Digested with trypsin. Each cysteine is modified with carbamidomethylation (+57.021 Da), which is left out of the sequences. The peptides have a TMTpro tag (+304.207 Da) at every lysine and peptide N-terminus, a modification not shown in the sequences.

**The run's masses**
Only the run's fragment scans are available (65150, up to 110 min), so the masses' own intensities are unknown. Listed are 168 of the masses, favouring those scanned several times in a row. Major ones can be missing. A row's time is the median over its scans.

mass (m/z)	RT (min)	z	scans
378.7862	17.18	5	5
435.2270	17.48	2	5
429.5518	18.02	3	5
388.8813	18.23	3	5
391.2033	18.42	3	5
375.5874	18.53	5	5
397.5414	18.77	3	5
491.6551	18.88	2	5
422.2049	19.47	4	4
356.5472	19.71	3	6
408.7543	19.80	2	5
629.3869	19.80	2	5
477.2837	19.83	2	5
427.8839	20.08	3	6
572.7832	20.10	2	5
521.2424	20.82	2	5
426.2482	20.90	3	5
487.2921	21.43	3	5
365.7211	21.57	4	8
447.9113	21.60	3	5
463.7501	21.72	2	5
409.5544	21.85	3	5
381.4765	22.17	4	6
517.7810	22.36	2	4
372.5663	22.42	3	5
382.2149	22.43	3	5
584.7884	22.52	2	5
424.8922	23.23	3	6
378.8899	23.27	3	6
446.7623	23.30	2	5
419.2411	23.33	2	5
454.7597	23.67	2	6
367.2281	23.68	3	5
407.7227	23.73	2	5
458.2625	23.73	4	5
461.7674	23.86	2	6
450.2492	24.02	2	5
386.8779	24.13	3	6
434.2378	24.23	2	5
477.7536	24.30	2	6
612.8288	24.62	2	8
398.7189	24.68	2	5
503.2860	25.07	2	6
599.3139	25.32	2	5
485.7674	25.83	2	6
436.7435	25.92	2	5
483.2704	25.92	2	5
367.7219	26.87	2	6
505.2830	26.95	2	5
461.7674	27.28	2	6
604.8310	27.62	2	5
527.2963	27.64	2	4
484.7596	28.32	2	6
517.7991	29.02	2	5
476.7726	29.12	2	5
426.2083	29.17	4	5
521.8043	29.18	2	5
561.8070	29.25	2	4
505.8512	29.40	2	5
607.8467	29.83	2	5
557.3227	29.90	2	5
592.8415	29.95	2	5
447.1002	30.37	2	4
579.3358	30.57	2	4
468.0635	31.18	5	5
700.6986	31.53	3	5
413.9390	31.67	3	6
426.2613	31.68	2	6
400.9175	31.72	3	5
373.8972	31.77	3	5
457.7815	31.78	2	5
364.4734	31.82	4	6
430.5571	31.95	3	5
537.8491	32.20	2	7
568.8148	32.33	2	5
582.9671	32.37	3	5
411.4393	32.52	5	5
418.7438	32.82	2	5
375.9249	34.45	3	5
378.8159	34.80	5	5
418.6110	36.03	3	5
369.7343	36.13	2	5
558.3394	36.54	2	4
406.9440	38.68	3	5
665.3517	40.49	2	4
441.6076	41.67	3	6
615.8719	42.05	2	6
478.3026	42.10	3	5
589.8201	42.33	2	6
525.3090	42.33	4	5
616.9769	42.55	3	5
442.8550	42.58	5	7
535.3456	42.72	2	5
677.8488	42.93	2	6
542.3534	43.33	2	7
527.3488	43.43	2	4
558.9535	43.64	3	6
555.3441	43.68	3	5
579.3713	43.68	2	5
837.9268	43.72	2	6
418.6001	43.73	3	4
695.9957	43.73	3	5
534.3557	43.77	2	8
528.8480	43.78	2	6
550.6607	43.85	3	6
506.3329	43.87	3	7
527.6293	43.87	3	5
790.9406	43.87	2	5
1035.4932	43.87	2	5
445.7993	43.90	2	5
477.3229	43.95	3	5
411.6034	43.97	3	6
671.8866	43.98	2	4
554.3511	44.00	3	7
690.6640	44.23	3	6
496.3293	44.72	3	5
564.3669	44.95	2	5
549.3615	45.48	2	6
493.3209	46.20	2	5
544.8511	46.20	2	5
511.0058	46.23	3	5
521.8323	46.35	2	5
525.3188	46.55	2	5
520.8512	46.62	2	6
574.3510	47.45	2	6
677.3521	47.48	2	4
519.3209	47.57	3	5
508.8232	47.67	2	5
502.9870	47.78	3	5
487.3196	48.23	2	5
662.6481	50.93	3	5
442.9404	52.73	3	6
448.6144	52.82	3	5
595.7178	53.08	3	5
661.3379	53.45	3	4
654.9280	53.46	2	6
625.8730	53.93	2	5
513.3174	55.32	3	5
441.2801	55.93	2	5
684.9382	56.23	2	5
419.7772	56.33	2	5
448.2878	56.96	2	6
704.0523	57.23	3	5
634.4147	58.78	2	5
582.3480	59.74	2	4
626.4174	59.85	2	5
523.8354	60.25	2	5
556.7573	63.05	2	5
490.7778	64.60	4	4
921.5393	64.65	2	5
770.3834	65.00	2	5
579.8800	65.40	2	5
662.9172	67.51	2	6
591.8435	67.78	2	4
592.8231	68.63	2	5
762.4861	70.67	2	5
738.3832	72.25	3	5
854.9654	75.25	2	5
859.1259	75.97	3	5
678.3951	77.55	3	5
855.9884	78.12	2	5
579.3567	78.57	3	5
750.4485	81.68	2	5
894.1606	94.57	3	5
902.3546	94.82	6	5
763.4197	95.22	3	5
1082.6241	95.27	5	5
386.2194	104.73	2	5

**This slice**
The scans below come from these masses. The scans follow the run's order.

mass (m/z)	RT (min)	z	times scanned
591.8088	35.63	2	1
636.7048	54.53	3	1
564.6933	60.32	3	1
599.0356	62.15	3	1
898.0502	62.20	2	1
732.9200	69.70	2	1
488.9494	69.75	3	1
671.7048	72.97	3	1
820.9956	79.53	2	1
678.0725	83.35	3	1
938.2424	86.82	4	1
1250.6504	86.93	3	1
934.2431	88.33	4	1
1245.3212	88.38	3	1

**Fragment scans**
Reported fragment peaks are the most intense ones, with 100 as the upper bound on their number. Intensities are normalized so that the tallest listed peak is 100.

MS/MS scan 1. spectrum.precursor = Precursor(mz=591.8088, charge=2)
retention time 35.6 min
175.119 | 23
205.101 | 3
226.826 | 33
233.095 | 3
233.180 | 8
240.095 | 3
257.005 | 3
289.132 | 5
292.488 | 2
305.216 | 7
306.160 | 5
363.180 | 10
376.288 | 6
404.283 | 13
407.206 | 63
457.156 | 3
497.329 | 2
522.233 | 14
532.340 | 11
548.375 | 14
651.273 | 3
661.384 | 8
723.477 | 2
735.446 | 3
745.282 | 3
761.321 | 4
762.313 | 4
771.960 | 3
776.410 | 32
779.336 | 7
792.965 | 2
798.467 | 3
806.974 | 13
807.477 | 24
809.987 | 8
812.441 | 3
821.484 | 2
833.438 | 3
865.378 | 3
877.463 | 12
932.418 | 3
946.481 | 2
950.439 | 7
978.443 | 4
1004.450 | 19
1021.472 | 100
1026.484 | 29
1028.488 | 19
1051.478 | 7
Ranked matches:
- VQEDTMR (near certain, 99%)
Fragment ions:
y1: 175.119
y2-NH3: 289.132
cleaved tag: 305.216
y2: 306.160
a1: 376.288
b1: 404.283
y3: 407.206
y4: 522.233
b2: 532.340
y5: 651.273
b3: 661.384
y6-H2O: 761.321
y6-NH3: 762.313
b4: 776.410
y6: 779.336
b5: 877.463

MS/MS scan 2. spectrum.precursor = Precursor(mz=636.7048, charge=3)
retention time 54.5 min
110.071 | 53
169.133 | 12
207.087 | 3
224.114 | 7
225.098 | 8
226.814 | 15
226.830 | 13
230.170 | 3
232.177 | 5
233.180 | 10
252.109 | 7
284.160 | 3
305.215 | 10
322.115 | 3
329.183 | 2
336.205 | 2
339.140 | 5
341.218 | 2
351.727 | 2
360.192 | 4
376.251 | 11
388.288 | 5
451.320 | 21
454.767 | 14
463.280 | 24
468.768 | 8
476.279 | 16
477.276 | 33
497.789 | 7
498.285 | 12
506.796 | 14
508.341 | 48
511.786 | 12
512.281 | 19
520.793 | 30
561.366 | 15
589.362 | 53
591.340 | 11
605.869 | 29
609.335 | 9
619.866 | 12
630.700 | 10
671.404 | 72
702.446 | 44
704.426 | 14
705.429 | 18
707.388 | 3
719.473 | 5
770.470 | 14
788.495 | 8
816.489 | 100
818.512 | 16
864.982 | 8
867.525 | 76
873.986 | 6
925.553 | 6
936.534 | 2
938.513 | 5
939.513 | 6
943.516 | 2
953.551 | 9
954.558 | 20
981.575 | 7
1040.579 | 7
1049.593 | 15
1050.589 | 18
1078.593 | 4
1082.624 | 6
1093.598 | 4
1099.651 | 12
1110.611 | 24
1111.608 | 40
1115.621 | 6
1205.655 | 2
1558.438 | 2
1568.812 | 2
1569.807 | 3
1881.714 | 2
Ranked matches:
- NGLINHSPVYGK as its M+1 isotope (near certain, 99%)
Fragment ions:
immonium H: 110.071
internal-HS-H2O: 207.087
internal-NH-CO: 224.114
internal-HS: 225.098
internal-NH: 252.109
internal-SPV: 284.160
cleaved tag: 305.215
y3^2+: 336.205
internal-NHS: 339.140
internal-LIN: 341.218
internal-PVY: 360.192
y1: 451.320
b6-NH3^2+: 468.768
b2: 476.279
b6^2+: 477.276
y2: 508.341
b7-H2O^2+: 511.786
b7-NH3^2+: 512.281
b7^2+: 520.793
a3: 561.366
b3: 589.362
p-NH3^3+: 630.700
y3: 671.404
b4: 702.446
y4: 770.470
a5: 788.495
b5: 816.489
y5: 867.525
a6: 925.553
b6: 953.551
y6: 954.558
b7: 1040.579
y8: 1205.655

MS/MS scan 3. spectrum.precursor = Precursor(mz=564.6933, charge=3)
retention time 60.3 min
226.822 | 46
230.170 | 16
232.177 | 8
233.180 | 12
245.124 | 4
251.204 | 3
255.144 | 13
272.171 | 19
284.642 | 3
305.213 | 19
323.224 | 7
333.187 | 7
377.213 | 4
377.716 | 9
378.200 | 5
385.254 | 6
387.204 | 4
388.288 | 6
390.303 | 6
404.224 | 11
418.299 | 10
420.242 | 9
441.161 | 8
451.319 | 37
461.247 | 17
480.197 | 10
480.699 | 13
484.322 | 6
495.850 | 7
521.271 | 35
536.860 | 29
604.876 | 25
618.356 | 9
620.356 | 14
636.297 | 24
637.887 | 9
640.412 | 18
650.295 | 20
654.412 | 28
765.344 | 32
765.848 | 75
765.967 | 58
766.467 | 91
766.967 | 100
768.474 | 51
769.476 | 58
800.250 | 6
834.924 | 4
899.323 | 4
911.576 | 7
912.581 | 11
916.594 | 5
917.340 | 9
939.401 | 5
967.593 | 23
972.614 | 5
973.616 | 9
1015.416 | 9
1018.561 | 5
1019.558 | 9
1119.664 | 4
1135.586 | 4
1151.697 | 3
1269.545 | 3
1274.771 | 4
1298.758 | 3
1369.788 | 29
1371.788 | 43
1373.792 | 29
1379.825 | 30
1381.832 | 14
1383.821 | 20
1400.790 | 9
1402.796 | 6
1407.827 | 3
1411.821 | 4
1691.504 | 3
Ranked matches:
- LSDKGVVIPR (very likely, 90%)
Fragment ions:
y2-NH3: 255.144
y2: 272.171
cleaved tag: 305.213
y3: 385.254
a1: 390.303
b1: 418.299
y4: 484.322
y7^2+: 536.860
b6^2+: 604.876
b3: 620.356
y9^2+: 637.887
y6: 640.412
b7^2+: 654.412
y9: 1274.771

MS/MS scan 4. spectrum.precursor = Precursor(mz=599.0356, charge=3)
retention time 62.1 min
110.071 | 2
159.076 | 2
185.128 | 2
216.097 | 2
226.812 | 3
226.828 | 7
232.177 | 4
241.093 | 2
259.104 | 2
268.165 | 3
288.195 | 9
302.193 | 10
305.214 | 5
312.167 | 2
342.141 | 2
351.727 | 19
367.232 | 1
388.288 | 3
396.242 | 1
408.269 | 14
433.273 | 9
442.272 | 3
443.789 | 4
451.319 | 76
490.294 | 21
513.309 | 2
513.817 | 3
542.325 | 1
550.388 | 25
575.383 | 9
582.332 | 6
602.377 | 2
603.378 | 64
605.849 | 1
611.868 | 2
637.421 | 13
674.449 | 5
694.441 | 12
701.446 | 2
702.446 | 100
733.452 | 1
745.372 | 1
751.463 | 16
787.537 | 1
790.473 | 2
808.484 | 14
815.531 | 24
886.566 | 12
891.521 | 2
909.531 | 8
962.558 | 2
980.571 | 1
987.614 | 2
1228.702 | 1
Ranked matches:
- QGIVLATGGGSVK (near certain, 99%)
Fragment ions:
internal-TG: 159.076
internal-LA: 185.128
internal-TGG: 216.097
internal-GGGS: 259.104
cleaved tag: 305.214
y5-H2O^2+: 367.232
b1: 433.273
y1: 451.319
b2: 490.294
y2: 550.388
a3: 575.383
b3: 603.378
y3: 637.421
a4: 674.449
y4: 694.441
b4: 702.446
y5-H2O: 733.452
y5: 751.463
a5: 787.537
y6-H2O: 790.473
y6: 808.484
b5: 815.531
b6: 886.566
y7-H2O: 891.521
y7: 909.531
y8-H2O: 962.558
y8: 980.571
b7: 987.614

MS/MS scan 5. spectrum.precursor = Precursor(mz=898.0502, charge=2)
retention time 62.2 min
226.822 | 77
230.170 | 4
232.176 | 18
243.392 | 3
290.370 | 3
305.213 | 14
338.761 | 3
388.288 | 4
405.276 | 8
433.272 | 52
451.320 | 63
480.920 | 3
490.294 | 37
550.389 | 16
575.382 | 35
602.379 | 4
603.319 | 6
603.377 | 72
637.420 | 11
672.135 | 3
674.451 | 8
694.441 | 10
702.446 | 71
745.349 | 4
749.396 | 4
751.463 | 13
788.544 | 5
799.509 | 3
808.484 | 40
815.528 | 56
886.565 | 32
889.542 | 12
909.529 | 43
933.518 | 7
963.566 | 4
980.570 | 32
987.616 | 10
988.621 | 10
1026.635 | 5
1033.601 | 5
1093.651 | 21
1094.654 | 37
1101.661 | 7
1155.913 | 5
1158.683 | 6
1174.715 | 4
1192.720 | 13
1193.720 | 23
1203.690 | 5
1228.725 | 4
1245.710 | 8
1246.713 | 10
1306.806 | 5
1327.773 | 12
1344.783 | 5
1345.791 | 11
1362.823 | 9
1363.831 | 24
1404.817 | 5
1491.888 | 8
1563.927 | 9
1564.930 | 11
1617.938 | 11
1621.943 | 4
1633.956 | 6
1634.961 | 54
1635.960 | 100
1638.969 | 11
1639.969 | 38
The same neutral mass as scan 4, in a different charge state and at about the same time. Recurring here: that scan's y1, y2, y3, y4, y5, y6, y7 and y8.
Ranked matches:
- QGIVLATGGGSVK (near certain, 99%)
Fragment ions:
cleaved tag: 305.213
a1: 405.276
b1: 433.272
y1: 451.320
b2: 490.294
y2: 550.389
a3: 575.382
b3: 603.377
y3: 637.420
a4: 674.451
y4: 694.441
b4: 702.446
y5: 751.463
y6: 808.484
b5: 815.528
b6: 886.565
p-NH3^2+: 889.542
y7: 909.529
y8: 980.570
b7: 987.616
b7 13C: 988.621
y9: 1093.651
b9: 1101.661
b10: 1158.683
y10-H2O: 1174.715
y10: 1192.720
b11: 1245.710
b11 13C: 1246.713
b12: 1344.783
y12-NH3: 1345.791
y12: 1362.823

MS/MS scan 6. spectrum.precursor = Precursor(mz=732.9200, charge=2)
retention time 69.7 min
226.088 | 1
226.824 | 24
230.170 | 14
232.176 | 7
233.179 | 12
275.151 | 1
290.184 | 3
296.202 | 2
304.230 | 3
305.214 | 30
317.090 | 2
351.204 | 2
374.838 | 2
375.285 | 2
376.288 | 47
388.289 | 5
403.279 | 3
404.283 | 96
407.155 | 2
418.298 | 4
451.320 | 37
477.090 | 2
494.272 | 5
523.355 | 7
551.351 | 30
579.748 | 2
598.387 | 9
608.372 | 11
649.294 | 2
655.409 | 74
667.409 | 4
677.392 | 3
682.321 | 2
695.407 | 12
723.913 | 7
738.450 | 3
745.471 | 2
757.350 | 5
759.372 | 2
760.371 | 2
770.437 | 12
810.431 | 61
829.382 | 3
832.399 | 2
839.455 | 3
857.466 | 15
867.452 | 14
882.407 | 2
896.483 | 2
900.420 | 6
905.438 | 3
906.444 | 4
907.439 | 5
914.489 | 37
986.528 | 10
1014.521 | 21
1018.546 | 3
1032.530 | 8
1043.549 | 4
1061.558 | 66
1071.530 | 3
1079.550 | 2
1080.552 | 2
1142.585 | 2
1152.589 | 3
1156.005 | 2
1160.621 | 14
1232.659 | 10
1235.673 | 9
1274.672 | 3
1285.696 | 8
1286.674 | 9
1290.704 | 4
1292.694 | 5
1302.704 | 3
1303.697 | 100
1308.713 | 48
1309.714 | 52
Ranked matches:
- VFGSDGFK (near certain, 99%)
Fragment ions:
cleaved tag: 305.214
a1: 376.288
b1: 404.283
internal-FGSD: 407.155
y1: 451.320
a2: 523.355
b2: 551.351
y2: 598.387
b3: 608.372
y3: 655.409
a4: 667.409
b4-H2O: 677.392
b4: 695.407
p-H2O^2+: 723.913
y4: 770.437
b5: 810.431
y5-H2O: 839.455
y5: 857.466
b6: 867.452
y6-H2O: 896.483
y6: 914.489
a7: 986.528
b7: 1014.521
y7-H2O: 1043.549
y7: 1061.558

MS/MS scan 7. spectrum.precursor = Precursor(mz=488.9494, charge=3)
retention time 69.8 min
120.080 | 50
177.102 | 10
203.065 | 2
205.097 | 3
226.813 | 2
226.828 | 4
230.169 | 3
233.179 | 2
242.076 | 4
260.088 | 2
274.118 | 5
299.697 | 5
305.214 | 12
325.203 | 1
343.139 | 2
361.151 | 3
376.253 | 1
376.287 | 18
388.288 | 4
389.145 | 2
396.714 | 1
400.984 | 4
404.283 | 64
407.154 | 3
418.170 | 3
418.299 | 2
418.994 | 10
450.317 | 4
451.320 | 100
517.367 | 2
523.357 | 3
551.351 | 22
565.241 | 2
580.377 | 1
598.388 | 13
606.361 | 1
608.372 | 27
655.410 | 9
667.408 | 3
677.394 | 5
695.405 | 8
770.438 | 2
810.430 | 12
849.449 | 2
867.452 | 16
The same neutral mass as scan 6, in a different charge state and at about the same time. The peaks in common include that scan's b3, b4, b5, b6, y1, y2, y3 and y4.
Ranked matches:
- VFGSDGFK (near certain, 99%)
Fragment ions:
immonium F: 120.080
internal-FG-CO: 177.102
internal-SD: 203.065
internal-FG: 205.097
internal-GSD-H2O: 242.076
internal-GSD: 260.088
y2^2+: 299.697
cleaved tag: 305.214
a1: 376.287
b1: 404.283
internal-FGSD: 407.154
y1: 451.320
a2: 523.357
b2: 551.351
a3: 580.377
y2: 598.388
b3: 608.372
y3: 655.410
a4: 667.408
b4-H2O: 677.394
b4: 695.405
y4: 770.438
b5: 810.430
b6-H2O: 849.449
b6: 867.452

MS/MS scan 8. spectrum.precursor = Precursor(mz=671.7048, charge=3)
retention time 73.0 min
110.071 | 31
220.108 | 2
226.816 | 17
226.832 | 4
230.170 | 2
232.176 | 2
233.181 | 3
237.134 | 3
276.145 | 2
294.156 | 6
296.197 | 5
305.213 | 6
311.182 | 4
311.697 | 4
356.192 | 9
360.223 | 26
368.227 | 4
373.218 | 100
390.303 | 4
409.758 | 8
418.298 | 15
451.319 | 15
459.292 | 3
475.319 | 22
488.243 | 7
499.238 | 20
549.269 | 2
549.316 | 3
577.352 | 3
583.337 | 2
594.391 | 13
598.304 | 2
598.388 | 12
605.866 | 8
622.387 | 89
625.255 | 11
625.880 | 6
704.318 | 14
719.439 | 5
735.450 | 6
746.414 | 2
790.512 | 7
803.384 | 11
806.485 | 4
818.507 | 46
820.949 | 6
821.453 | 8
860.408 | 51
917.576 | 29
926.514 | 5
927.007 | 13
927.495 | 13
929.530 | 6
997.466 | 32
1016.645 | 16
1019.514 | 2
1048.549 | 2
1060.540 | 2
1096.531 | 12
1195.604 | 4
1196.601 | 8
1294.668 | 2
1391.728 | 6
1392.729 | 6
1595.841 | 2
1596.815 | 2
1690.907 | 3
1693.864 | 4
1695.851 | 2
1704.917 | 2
Ranked matches:
- LGFPVVVHGVSEDPTR (near certain, 99%)
Fragment ions:
immonium H: 110.071
internal-VH: 237.134
internal-VHG: 294.156
internal-PVV: 296.197
cleaved tag: 305.213
y3-NH3: 356.192
y3: 373.218
a1: 390.303
b1: 418.298
b2: 475.319
y4: 488.243
y9^2+: 499.238
b8^2+: 577.352
a3: 594.391
y11^2+: 598.304
b9^2+: 605.866
b3: 622.387
y6: 704.318
b4: 719.439
a5: 790.512
y7: 803.384
b5: 818.507
b13^2+: 820.949
b13^2+ 13C: 821.453
y8: 860.408
b6: 917.576
y9: 997.466
b7: 1016.645
y10: 1096.531
y11: 1195.604
y12: 1294.668
y13: 1391.728
y13 13C: 1392.729

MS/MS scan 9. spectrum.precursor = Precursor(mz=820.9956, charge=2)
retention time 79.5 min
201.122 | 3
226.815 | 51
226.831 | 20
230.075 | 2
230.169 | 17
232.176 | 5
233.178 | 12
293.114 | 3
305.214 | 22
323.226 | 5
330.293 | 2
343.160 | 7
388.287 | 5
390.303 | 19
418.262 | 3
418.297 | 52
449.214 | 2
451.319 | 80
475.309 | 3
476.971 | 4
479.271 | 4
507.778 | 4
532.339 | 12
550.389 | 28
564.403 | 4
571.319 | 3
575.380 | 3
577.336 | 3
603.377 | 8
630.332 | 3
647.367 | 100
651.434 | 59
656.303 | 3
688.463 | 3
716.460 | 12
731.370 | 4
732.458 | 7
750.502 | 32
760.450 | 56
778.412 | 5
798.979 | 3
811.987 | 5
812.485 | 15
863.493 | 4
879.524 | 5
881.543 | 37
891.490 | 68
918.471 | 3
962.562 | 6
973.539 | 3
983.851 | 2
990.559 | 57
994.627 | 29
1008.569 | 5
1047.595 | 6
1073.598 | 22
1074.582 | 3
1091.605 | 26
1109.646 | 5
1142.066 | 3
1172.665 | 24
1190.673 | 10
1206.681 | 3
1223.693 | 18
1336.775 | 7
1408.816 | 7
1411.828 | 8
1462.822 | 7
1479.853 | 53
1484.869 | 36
Ranked matches:
- LNDIMVTVK (near certain, 99%)
Fragment ions:
internal-VT: 201.122
internal-ND: 230.075
cleaved tag: 305.214
internal-NDI: 343.160
a1: 390.303
b1: 418.297
y1: 451.319
b2: 532.339
y2: 550.389
b3: 647.367
y3: 651.434
a4: 732.458
y4: 750.502
b4: 760.450
p-H2O^2+: 811.987
p-NH3^2+: 812.485
a5: 863.493
y5: 881.543
b5: 891.490
a6: 962.562
b6-NH3: 973.539
b6: 990.559
y6: 994.627
b7-H2O: 1073.598
b7-NH3: 1074.582
b7: 1091.605
y7: 1109.646
b8-H2O: 1172.665
b8: 1190.673
y8: 1223.693

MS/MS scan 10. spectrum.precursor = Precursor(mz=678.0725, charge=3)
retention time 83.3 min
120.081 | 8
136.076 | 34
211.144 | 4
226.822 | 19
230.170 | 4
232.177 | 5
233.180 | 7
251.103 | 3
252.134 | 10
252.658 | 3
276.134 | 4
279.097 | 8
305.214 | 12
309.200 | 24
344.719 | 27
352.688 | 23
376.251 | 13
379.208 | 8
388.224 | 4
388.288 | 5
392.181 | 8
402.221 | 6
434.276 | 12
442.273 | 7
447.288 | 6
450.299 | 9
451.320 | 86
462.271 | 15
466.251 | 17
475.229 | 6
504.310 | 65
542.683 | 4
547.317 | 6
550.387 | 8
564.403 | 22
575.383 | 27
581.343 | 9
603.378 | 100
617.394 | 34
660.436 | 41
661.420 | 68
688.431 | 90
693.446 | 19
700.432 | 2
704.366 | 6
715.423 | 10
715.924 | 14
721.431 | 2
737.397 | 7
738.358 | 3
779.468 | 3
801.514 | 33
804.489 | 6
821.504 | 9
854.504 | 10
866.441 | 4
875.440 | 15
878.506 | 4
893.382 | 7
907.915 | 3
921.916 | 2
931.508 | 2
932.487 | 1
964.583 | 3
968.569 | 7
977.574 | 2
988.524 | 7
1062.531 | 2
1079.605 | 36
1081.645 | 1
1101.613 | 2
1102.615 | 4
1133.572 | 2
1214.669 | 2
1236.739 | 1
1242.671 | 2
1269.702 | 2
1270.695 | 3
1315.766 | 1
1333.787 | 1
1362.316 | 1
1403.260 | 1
Ranked matches:
- AAGVPPGPLFQELK (near certain, 99%)
Fragment ions:
immonium F: 120.081
internal-PPG: 252.134
cleaved tag: 305.214
b1: 376.251
b2: 447.288
y1: 451.320
internal-PPGPL: 462.271
b3: 504.310
y2: 564.403
a4: 575.383
y7-NH3^2+: 581.343
b4: 603.378
y3: 693.446
b5: 700.432
y10^2+: 715.423
y10^2+ 13C: 715.924
b6-H2O: 779.468
y4: 821.504
b7: 854.504
y5: 968.569
y9-NH3: 1315.766
Further peaks fit a co-eluting peptide: HFDVQLLGGMVLNER [z=3] - b3 704.366, y8 875.440, y9 988.524, y10 1101.613

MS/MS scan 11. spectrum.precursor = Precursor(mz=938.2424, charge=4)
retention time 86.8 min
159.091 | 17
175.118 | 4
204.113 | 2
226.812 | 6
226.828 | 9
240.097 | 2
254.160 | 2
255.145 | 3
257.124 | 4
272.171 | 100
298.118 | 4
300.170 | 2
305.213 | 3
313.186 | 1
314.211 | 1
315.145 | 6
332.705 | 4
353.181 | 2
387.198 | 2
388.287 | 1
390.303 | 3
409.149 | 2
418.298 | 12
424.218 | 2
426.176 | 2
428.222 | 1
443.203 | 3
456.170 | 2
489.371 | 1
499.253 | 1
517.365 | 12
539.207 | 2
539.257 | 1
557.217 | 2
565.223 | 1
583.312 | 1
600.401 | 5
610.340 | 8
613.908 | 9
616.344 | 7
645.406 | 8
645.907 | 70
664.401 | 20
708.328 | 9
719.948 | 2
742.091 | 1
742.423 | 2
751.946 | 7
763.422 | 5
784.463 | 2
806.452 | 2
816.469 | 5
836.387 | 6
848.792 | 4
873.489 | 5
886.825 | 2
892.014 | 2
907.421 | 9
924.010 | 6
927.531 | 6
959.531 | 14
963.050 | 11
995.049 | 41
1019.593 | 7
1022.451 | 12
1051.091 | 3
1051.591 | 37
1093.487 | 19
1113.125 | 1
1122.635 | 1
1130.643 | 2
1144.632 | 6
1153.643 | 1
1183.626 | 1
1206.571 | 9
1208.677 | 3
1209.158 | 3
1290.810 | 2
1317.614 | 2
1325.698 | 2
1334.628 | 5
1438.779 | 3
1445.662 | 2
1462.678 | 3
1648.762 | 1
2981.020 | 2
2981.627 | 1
Ranked matches:
- IVM(ox)PPKPDENTAALWQQLADAQSSFDPR (near certain, 99%)
Fragment ions:
immonium W: 159.091
y1: 175.118
y2-H2O: 254.160
y2-NH3: 255.145
internal-QQ: 257.124
y2: 272.171
internal-LW: 300.170
cleaved tag: 305.213
internal-QLA: 313.186
internal-WQ: 315.145
y3: 387.198
a1: 390.303
b1: 418.298
internal-WQQ: 443.203
internal-PDEN: 456.170
a2: 489.371
b2: 517.365
internal-PDENT: 557.217
b3-CH4SO: 600.401
b6^2+: 645.907
b3: 664.401
y6: 708.328
b8^2+: 751.946
b9^2+: 816.469
y7: 836.387
b10^2+: 873.489
y8: 907.421
b11^2+: 924.010
b12^2+: 959.531
b13^2+: 995.049
y9: 1022.451
b14^2+: 1051.591
y10: 1093.487
b15^2+: 1144.632
y11: 1206.571
b6: 1290.810
y12-NH3: 1317.614
y12: 1334.628
y13-NH3: 1445.662
y13: 1462.678
y14: 1648.762

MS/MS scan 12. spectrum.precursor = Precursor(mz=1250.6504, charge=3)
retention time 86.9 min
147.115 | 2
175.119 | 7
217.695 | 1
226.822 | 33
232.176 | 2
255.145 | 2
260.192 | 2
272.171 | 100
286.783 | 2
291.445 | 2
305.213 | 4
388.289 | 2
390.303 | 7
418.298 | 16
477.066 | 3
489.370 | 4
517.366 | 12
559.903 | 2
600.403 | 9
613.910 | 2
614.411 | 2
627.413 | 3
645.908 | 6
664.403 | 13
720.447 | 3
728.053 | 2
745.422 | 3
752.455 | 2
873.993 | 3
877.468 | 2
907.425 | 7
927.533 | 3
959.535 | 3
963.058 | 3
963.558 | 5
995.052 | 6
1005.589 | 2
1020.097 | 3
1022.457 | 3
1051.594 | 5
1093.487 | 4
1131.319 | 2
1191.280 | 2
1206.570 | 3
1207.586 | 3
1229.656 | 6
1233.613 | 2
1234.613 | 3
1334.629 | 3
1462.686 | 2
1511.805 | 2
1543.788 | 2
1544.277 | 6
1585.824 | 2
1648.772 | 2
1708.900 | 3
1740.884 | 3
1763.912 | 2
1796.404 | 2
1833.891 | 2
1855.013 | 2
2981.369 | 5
Same neutral mass as scan 11, in a different charge state and at about the same time. The peaks in common include that scan's y2, y8, y9, y10, y11, y12, y13 and y14.
Ranked matches:
- IVM(ox)PPKPDENTAALWQQLADAQSSFDPR (near certain, 99%)
Fragment ions:
y1: 175.119
y2-NH3: 255.145
y2: 272.171
cleaved tag: 305.213
a1: 390.303
b1: 418.298
a2: 489.370
b2: 517.366
b3-CH4SO: 600.403
internal-PPK: 627.413
b6^2+: 645.908
b3: 664.403
y8: 907.425
b12^2+: 959.535
b13^2+: 995.052
y9: 1022.457
b14^2+: 1051.594
y10: 1093.487
y11: 1206.570
y12: 1334.629
y13: 1462.686
y25^2+: 1543.788
y14: 1648.772

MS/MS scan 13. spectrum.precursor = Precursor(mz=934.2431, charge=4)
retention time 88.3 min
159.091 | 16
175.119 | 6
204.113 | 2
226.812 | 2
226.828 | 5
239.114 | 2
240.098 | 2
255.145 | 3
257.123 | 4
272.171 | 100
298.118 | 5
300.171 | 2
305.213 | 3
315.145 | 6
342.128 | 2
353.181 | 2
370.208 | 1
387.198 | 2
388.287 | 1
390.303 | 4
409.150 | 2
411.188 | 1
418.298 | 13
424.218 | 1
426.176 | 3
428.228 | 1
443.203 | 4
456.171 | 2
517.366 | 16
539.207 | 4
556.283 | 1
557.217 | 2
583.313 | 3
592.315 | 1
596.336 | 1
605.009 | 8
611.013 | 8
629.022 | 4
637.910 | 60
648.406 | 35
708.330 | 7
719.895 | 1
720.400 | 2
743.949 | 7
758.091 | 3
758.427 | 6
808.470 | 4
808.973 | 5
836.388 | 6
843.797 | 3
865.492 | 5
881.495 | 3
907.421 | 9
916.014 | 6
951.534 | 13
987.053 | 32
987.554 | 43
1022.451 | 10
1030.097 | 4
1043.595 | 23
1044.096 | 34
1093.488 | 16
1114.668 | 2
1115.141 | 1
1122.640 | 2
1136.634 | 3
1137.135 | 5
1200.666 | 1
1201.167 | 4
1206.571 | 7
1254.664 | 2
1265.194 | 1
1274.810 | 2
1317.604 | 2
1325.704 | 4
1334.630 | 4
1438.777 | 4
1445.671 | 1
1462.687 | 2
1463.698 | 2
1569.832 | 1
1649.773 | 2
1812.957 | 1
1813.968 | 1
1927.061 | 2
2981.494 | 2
Compared with scan 12, the neutral mass is about 15.99 Da lighter. Recurring here: scan 12's y1, y2, y8, y9, y10, y11, y12 and y13. Shifted by that mass, divided by the ion's charge: scan 12's b3 to 648.406, b6^2+ to 637.910, b12^2+ to 951.534, b13^2+ to 987.053, b14^2+ to 1043.595.
Ranked matches:
- IVMPPKPDENTAALWQQLADAQSSFDPR (near certain, 99%)
Fragment ions:
immonium W: 159.091
y1: 175.119
y2-NH3: 255.145
internal-QQ: 257.123
y2: 272.171
internal-LW: 300.171
cleaved tag: 305.213
internal-WQ: 315.145
internal-PDE: 342.128
internal-QQL: 370.208
y3: 387.198
a1: 390.303
b1: 418.298
internal-LWQ: 428.228
internal-WQQ: 443.203
internal-PDEN: 456.171
b2: 517.366
internal-LWQQ: 556.283
internal-PDENT: 557.217
b6^2+: 637.910
b3: 648.406
y6: 708.330
b8^2+: 743.949
b9^2+: 808.470
b9^2+ 13C: 808.973
y7: 836.388
b10^2+: 865.492
y8: 907.421
b11^2+: 916.014
b12^2+: 951.534
b13^2+: 987.053
b13^2+ 13C: 987.554
y9: 1022.451
b14^2+: 1043.595
b14^2+ 13C: 1044.096
y10: 1093.488
b15^2+: 1136.634
b15^2+ 13C: 1137.135
b16^2+: 1200.666
b16^2+ 13C: 1201.167
y11: 1206.571
b6: 1274.810
y12-NH3: 1317.604
y12: 1334.630
y13-NH3: 1445.671
y13: 1462.687
y13 13C: 1463.698

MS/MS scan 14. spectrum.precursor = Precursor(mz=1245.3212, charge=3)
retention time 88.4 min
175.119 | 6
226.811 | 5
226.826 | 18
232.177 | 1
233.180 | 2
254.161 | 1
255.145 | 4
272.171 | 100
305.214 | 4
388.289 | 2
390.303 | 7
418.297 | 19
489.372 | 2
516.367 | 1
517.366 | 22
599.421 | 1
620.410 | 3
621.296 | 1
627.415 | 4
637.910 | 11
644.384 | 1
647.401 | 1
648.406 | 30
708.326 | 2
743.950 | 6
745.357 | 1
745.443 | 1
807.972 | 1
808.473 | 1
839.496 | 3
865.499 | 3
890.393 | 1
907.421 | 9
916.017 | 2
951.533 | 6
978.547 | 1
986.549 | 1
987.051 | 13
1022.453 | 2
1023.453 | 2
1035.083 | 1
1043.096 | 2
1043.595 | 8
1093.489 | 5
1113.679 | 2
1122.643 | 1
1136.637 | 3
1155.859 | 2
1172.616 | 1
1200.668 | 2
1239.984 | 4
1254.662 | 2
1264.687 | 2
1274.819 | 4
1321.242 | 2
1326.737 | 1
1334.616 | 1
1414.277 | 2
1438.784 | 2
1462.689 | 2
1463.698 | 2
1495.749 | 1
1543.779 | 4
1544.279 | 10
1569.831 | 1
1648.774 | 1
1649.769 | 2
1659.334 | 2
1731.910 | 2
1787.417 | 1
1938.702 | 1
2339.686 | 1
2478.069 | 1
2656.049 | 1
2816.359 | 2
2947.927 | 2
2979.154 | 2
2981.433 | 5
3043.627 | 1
The same neutral mass as scan 13, at another charge and at about the same time. The peaks in common include scan 13's y1, y2, y6, y8, y9, y10, y12 and y13.
Ranked matches:
- IVMPPKPDENTAALWQQLADAQSSFDPR (near certain, 99%)
Fragment ions:
y1: 175.119
y2-H2O: 254.161
y2-NH3: 255.145
y2: 272.171
cleaved tag: 305.214
a1: 390.303
b1: 418.297
a2: 489.372
b2: 517.366
a3: 620.410
y5: 621.296
internal-PPK: 627.415
b6^2+: 637.910
b3: 648.406
y6: 708.326
b8^2+: 743.950
b9^2+: 808.473
internal-PPKPD: 839.496
b10^2+: 865.499
y8-NH3: 890.393
y8: 907.421
b11^2+: 916.017
b12^2+: 951.533
b13-NH3^2+: 978.547
b13^2+: 987.051
y9: 1022.453
y9 13C: 1023.453
b14-NH3^2+: 1035.083
b14^2+: 1043.595
y10: 1093.489
b15^2+: 1136.637
b16^2+: 1200.668
b17^2+: 1264.687
b6: 1274.819
b18^2+: 1321.242
y12: 1334.616
b20^2+: 1414.277
y13: 1462.689
y13 13C: 1463.698
y25^2+: 1543.779
y25^2+ 13C: 1544.279
y14: 1648.774
y14 13C: 1649.769
b26^2+: 1731.910

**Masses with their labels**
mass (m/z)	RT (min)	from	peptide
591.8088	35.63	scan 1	VQEDTMR
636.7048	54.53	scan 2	NGLINHSPVYGK as its M+1 isotope
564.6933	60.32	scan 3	LSDKGVVIPR
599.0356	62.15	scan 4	QGIVLATGGGSVK
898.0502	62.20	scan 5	QGIVLATGGGSVK
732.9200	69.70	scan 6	VFGSDGFK
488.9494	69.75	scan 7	VFGSDGFK
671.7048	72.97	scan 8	LGFPVVVHGVSEDPTR
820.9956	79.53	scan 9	LNDIMVTVK
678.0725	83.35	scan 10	AAGVPPGPLFQELK
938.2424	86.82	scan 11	IVM(ox)PPKPDENTAALWQQLADAQSSFDPR
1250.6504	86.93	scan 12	IVM(ox)PPKPDENTAALWQQLADAQSSFDPR
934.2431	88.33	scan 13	IVMPPKPDENTAALWQQLADAQSSFDPR
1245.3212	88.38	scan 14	IVMPPKPDENTAALWQQLADAQSSFDPR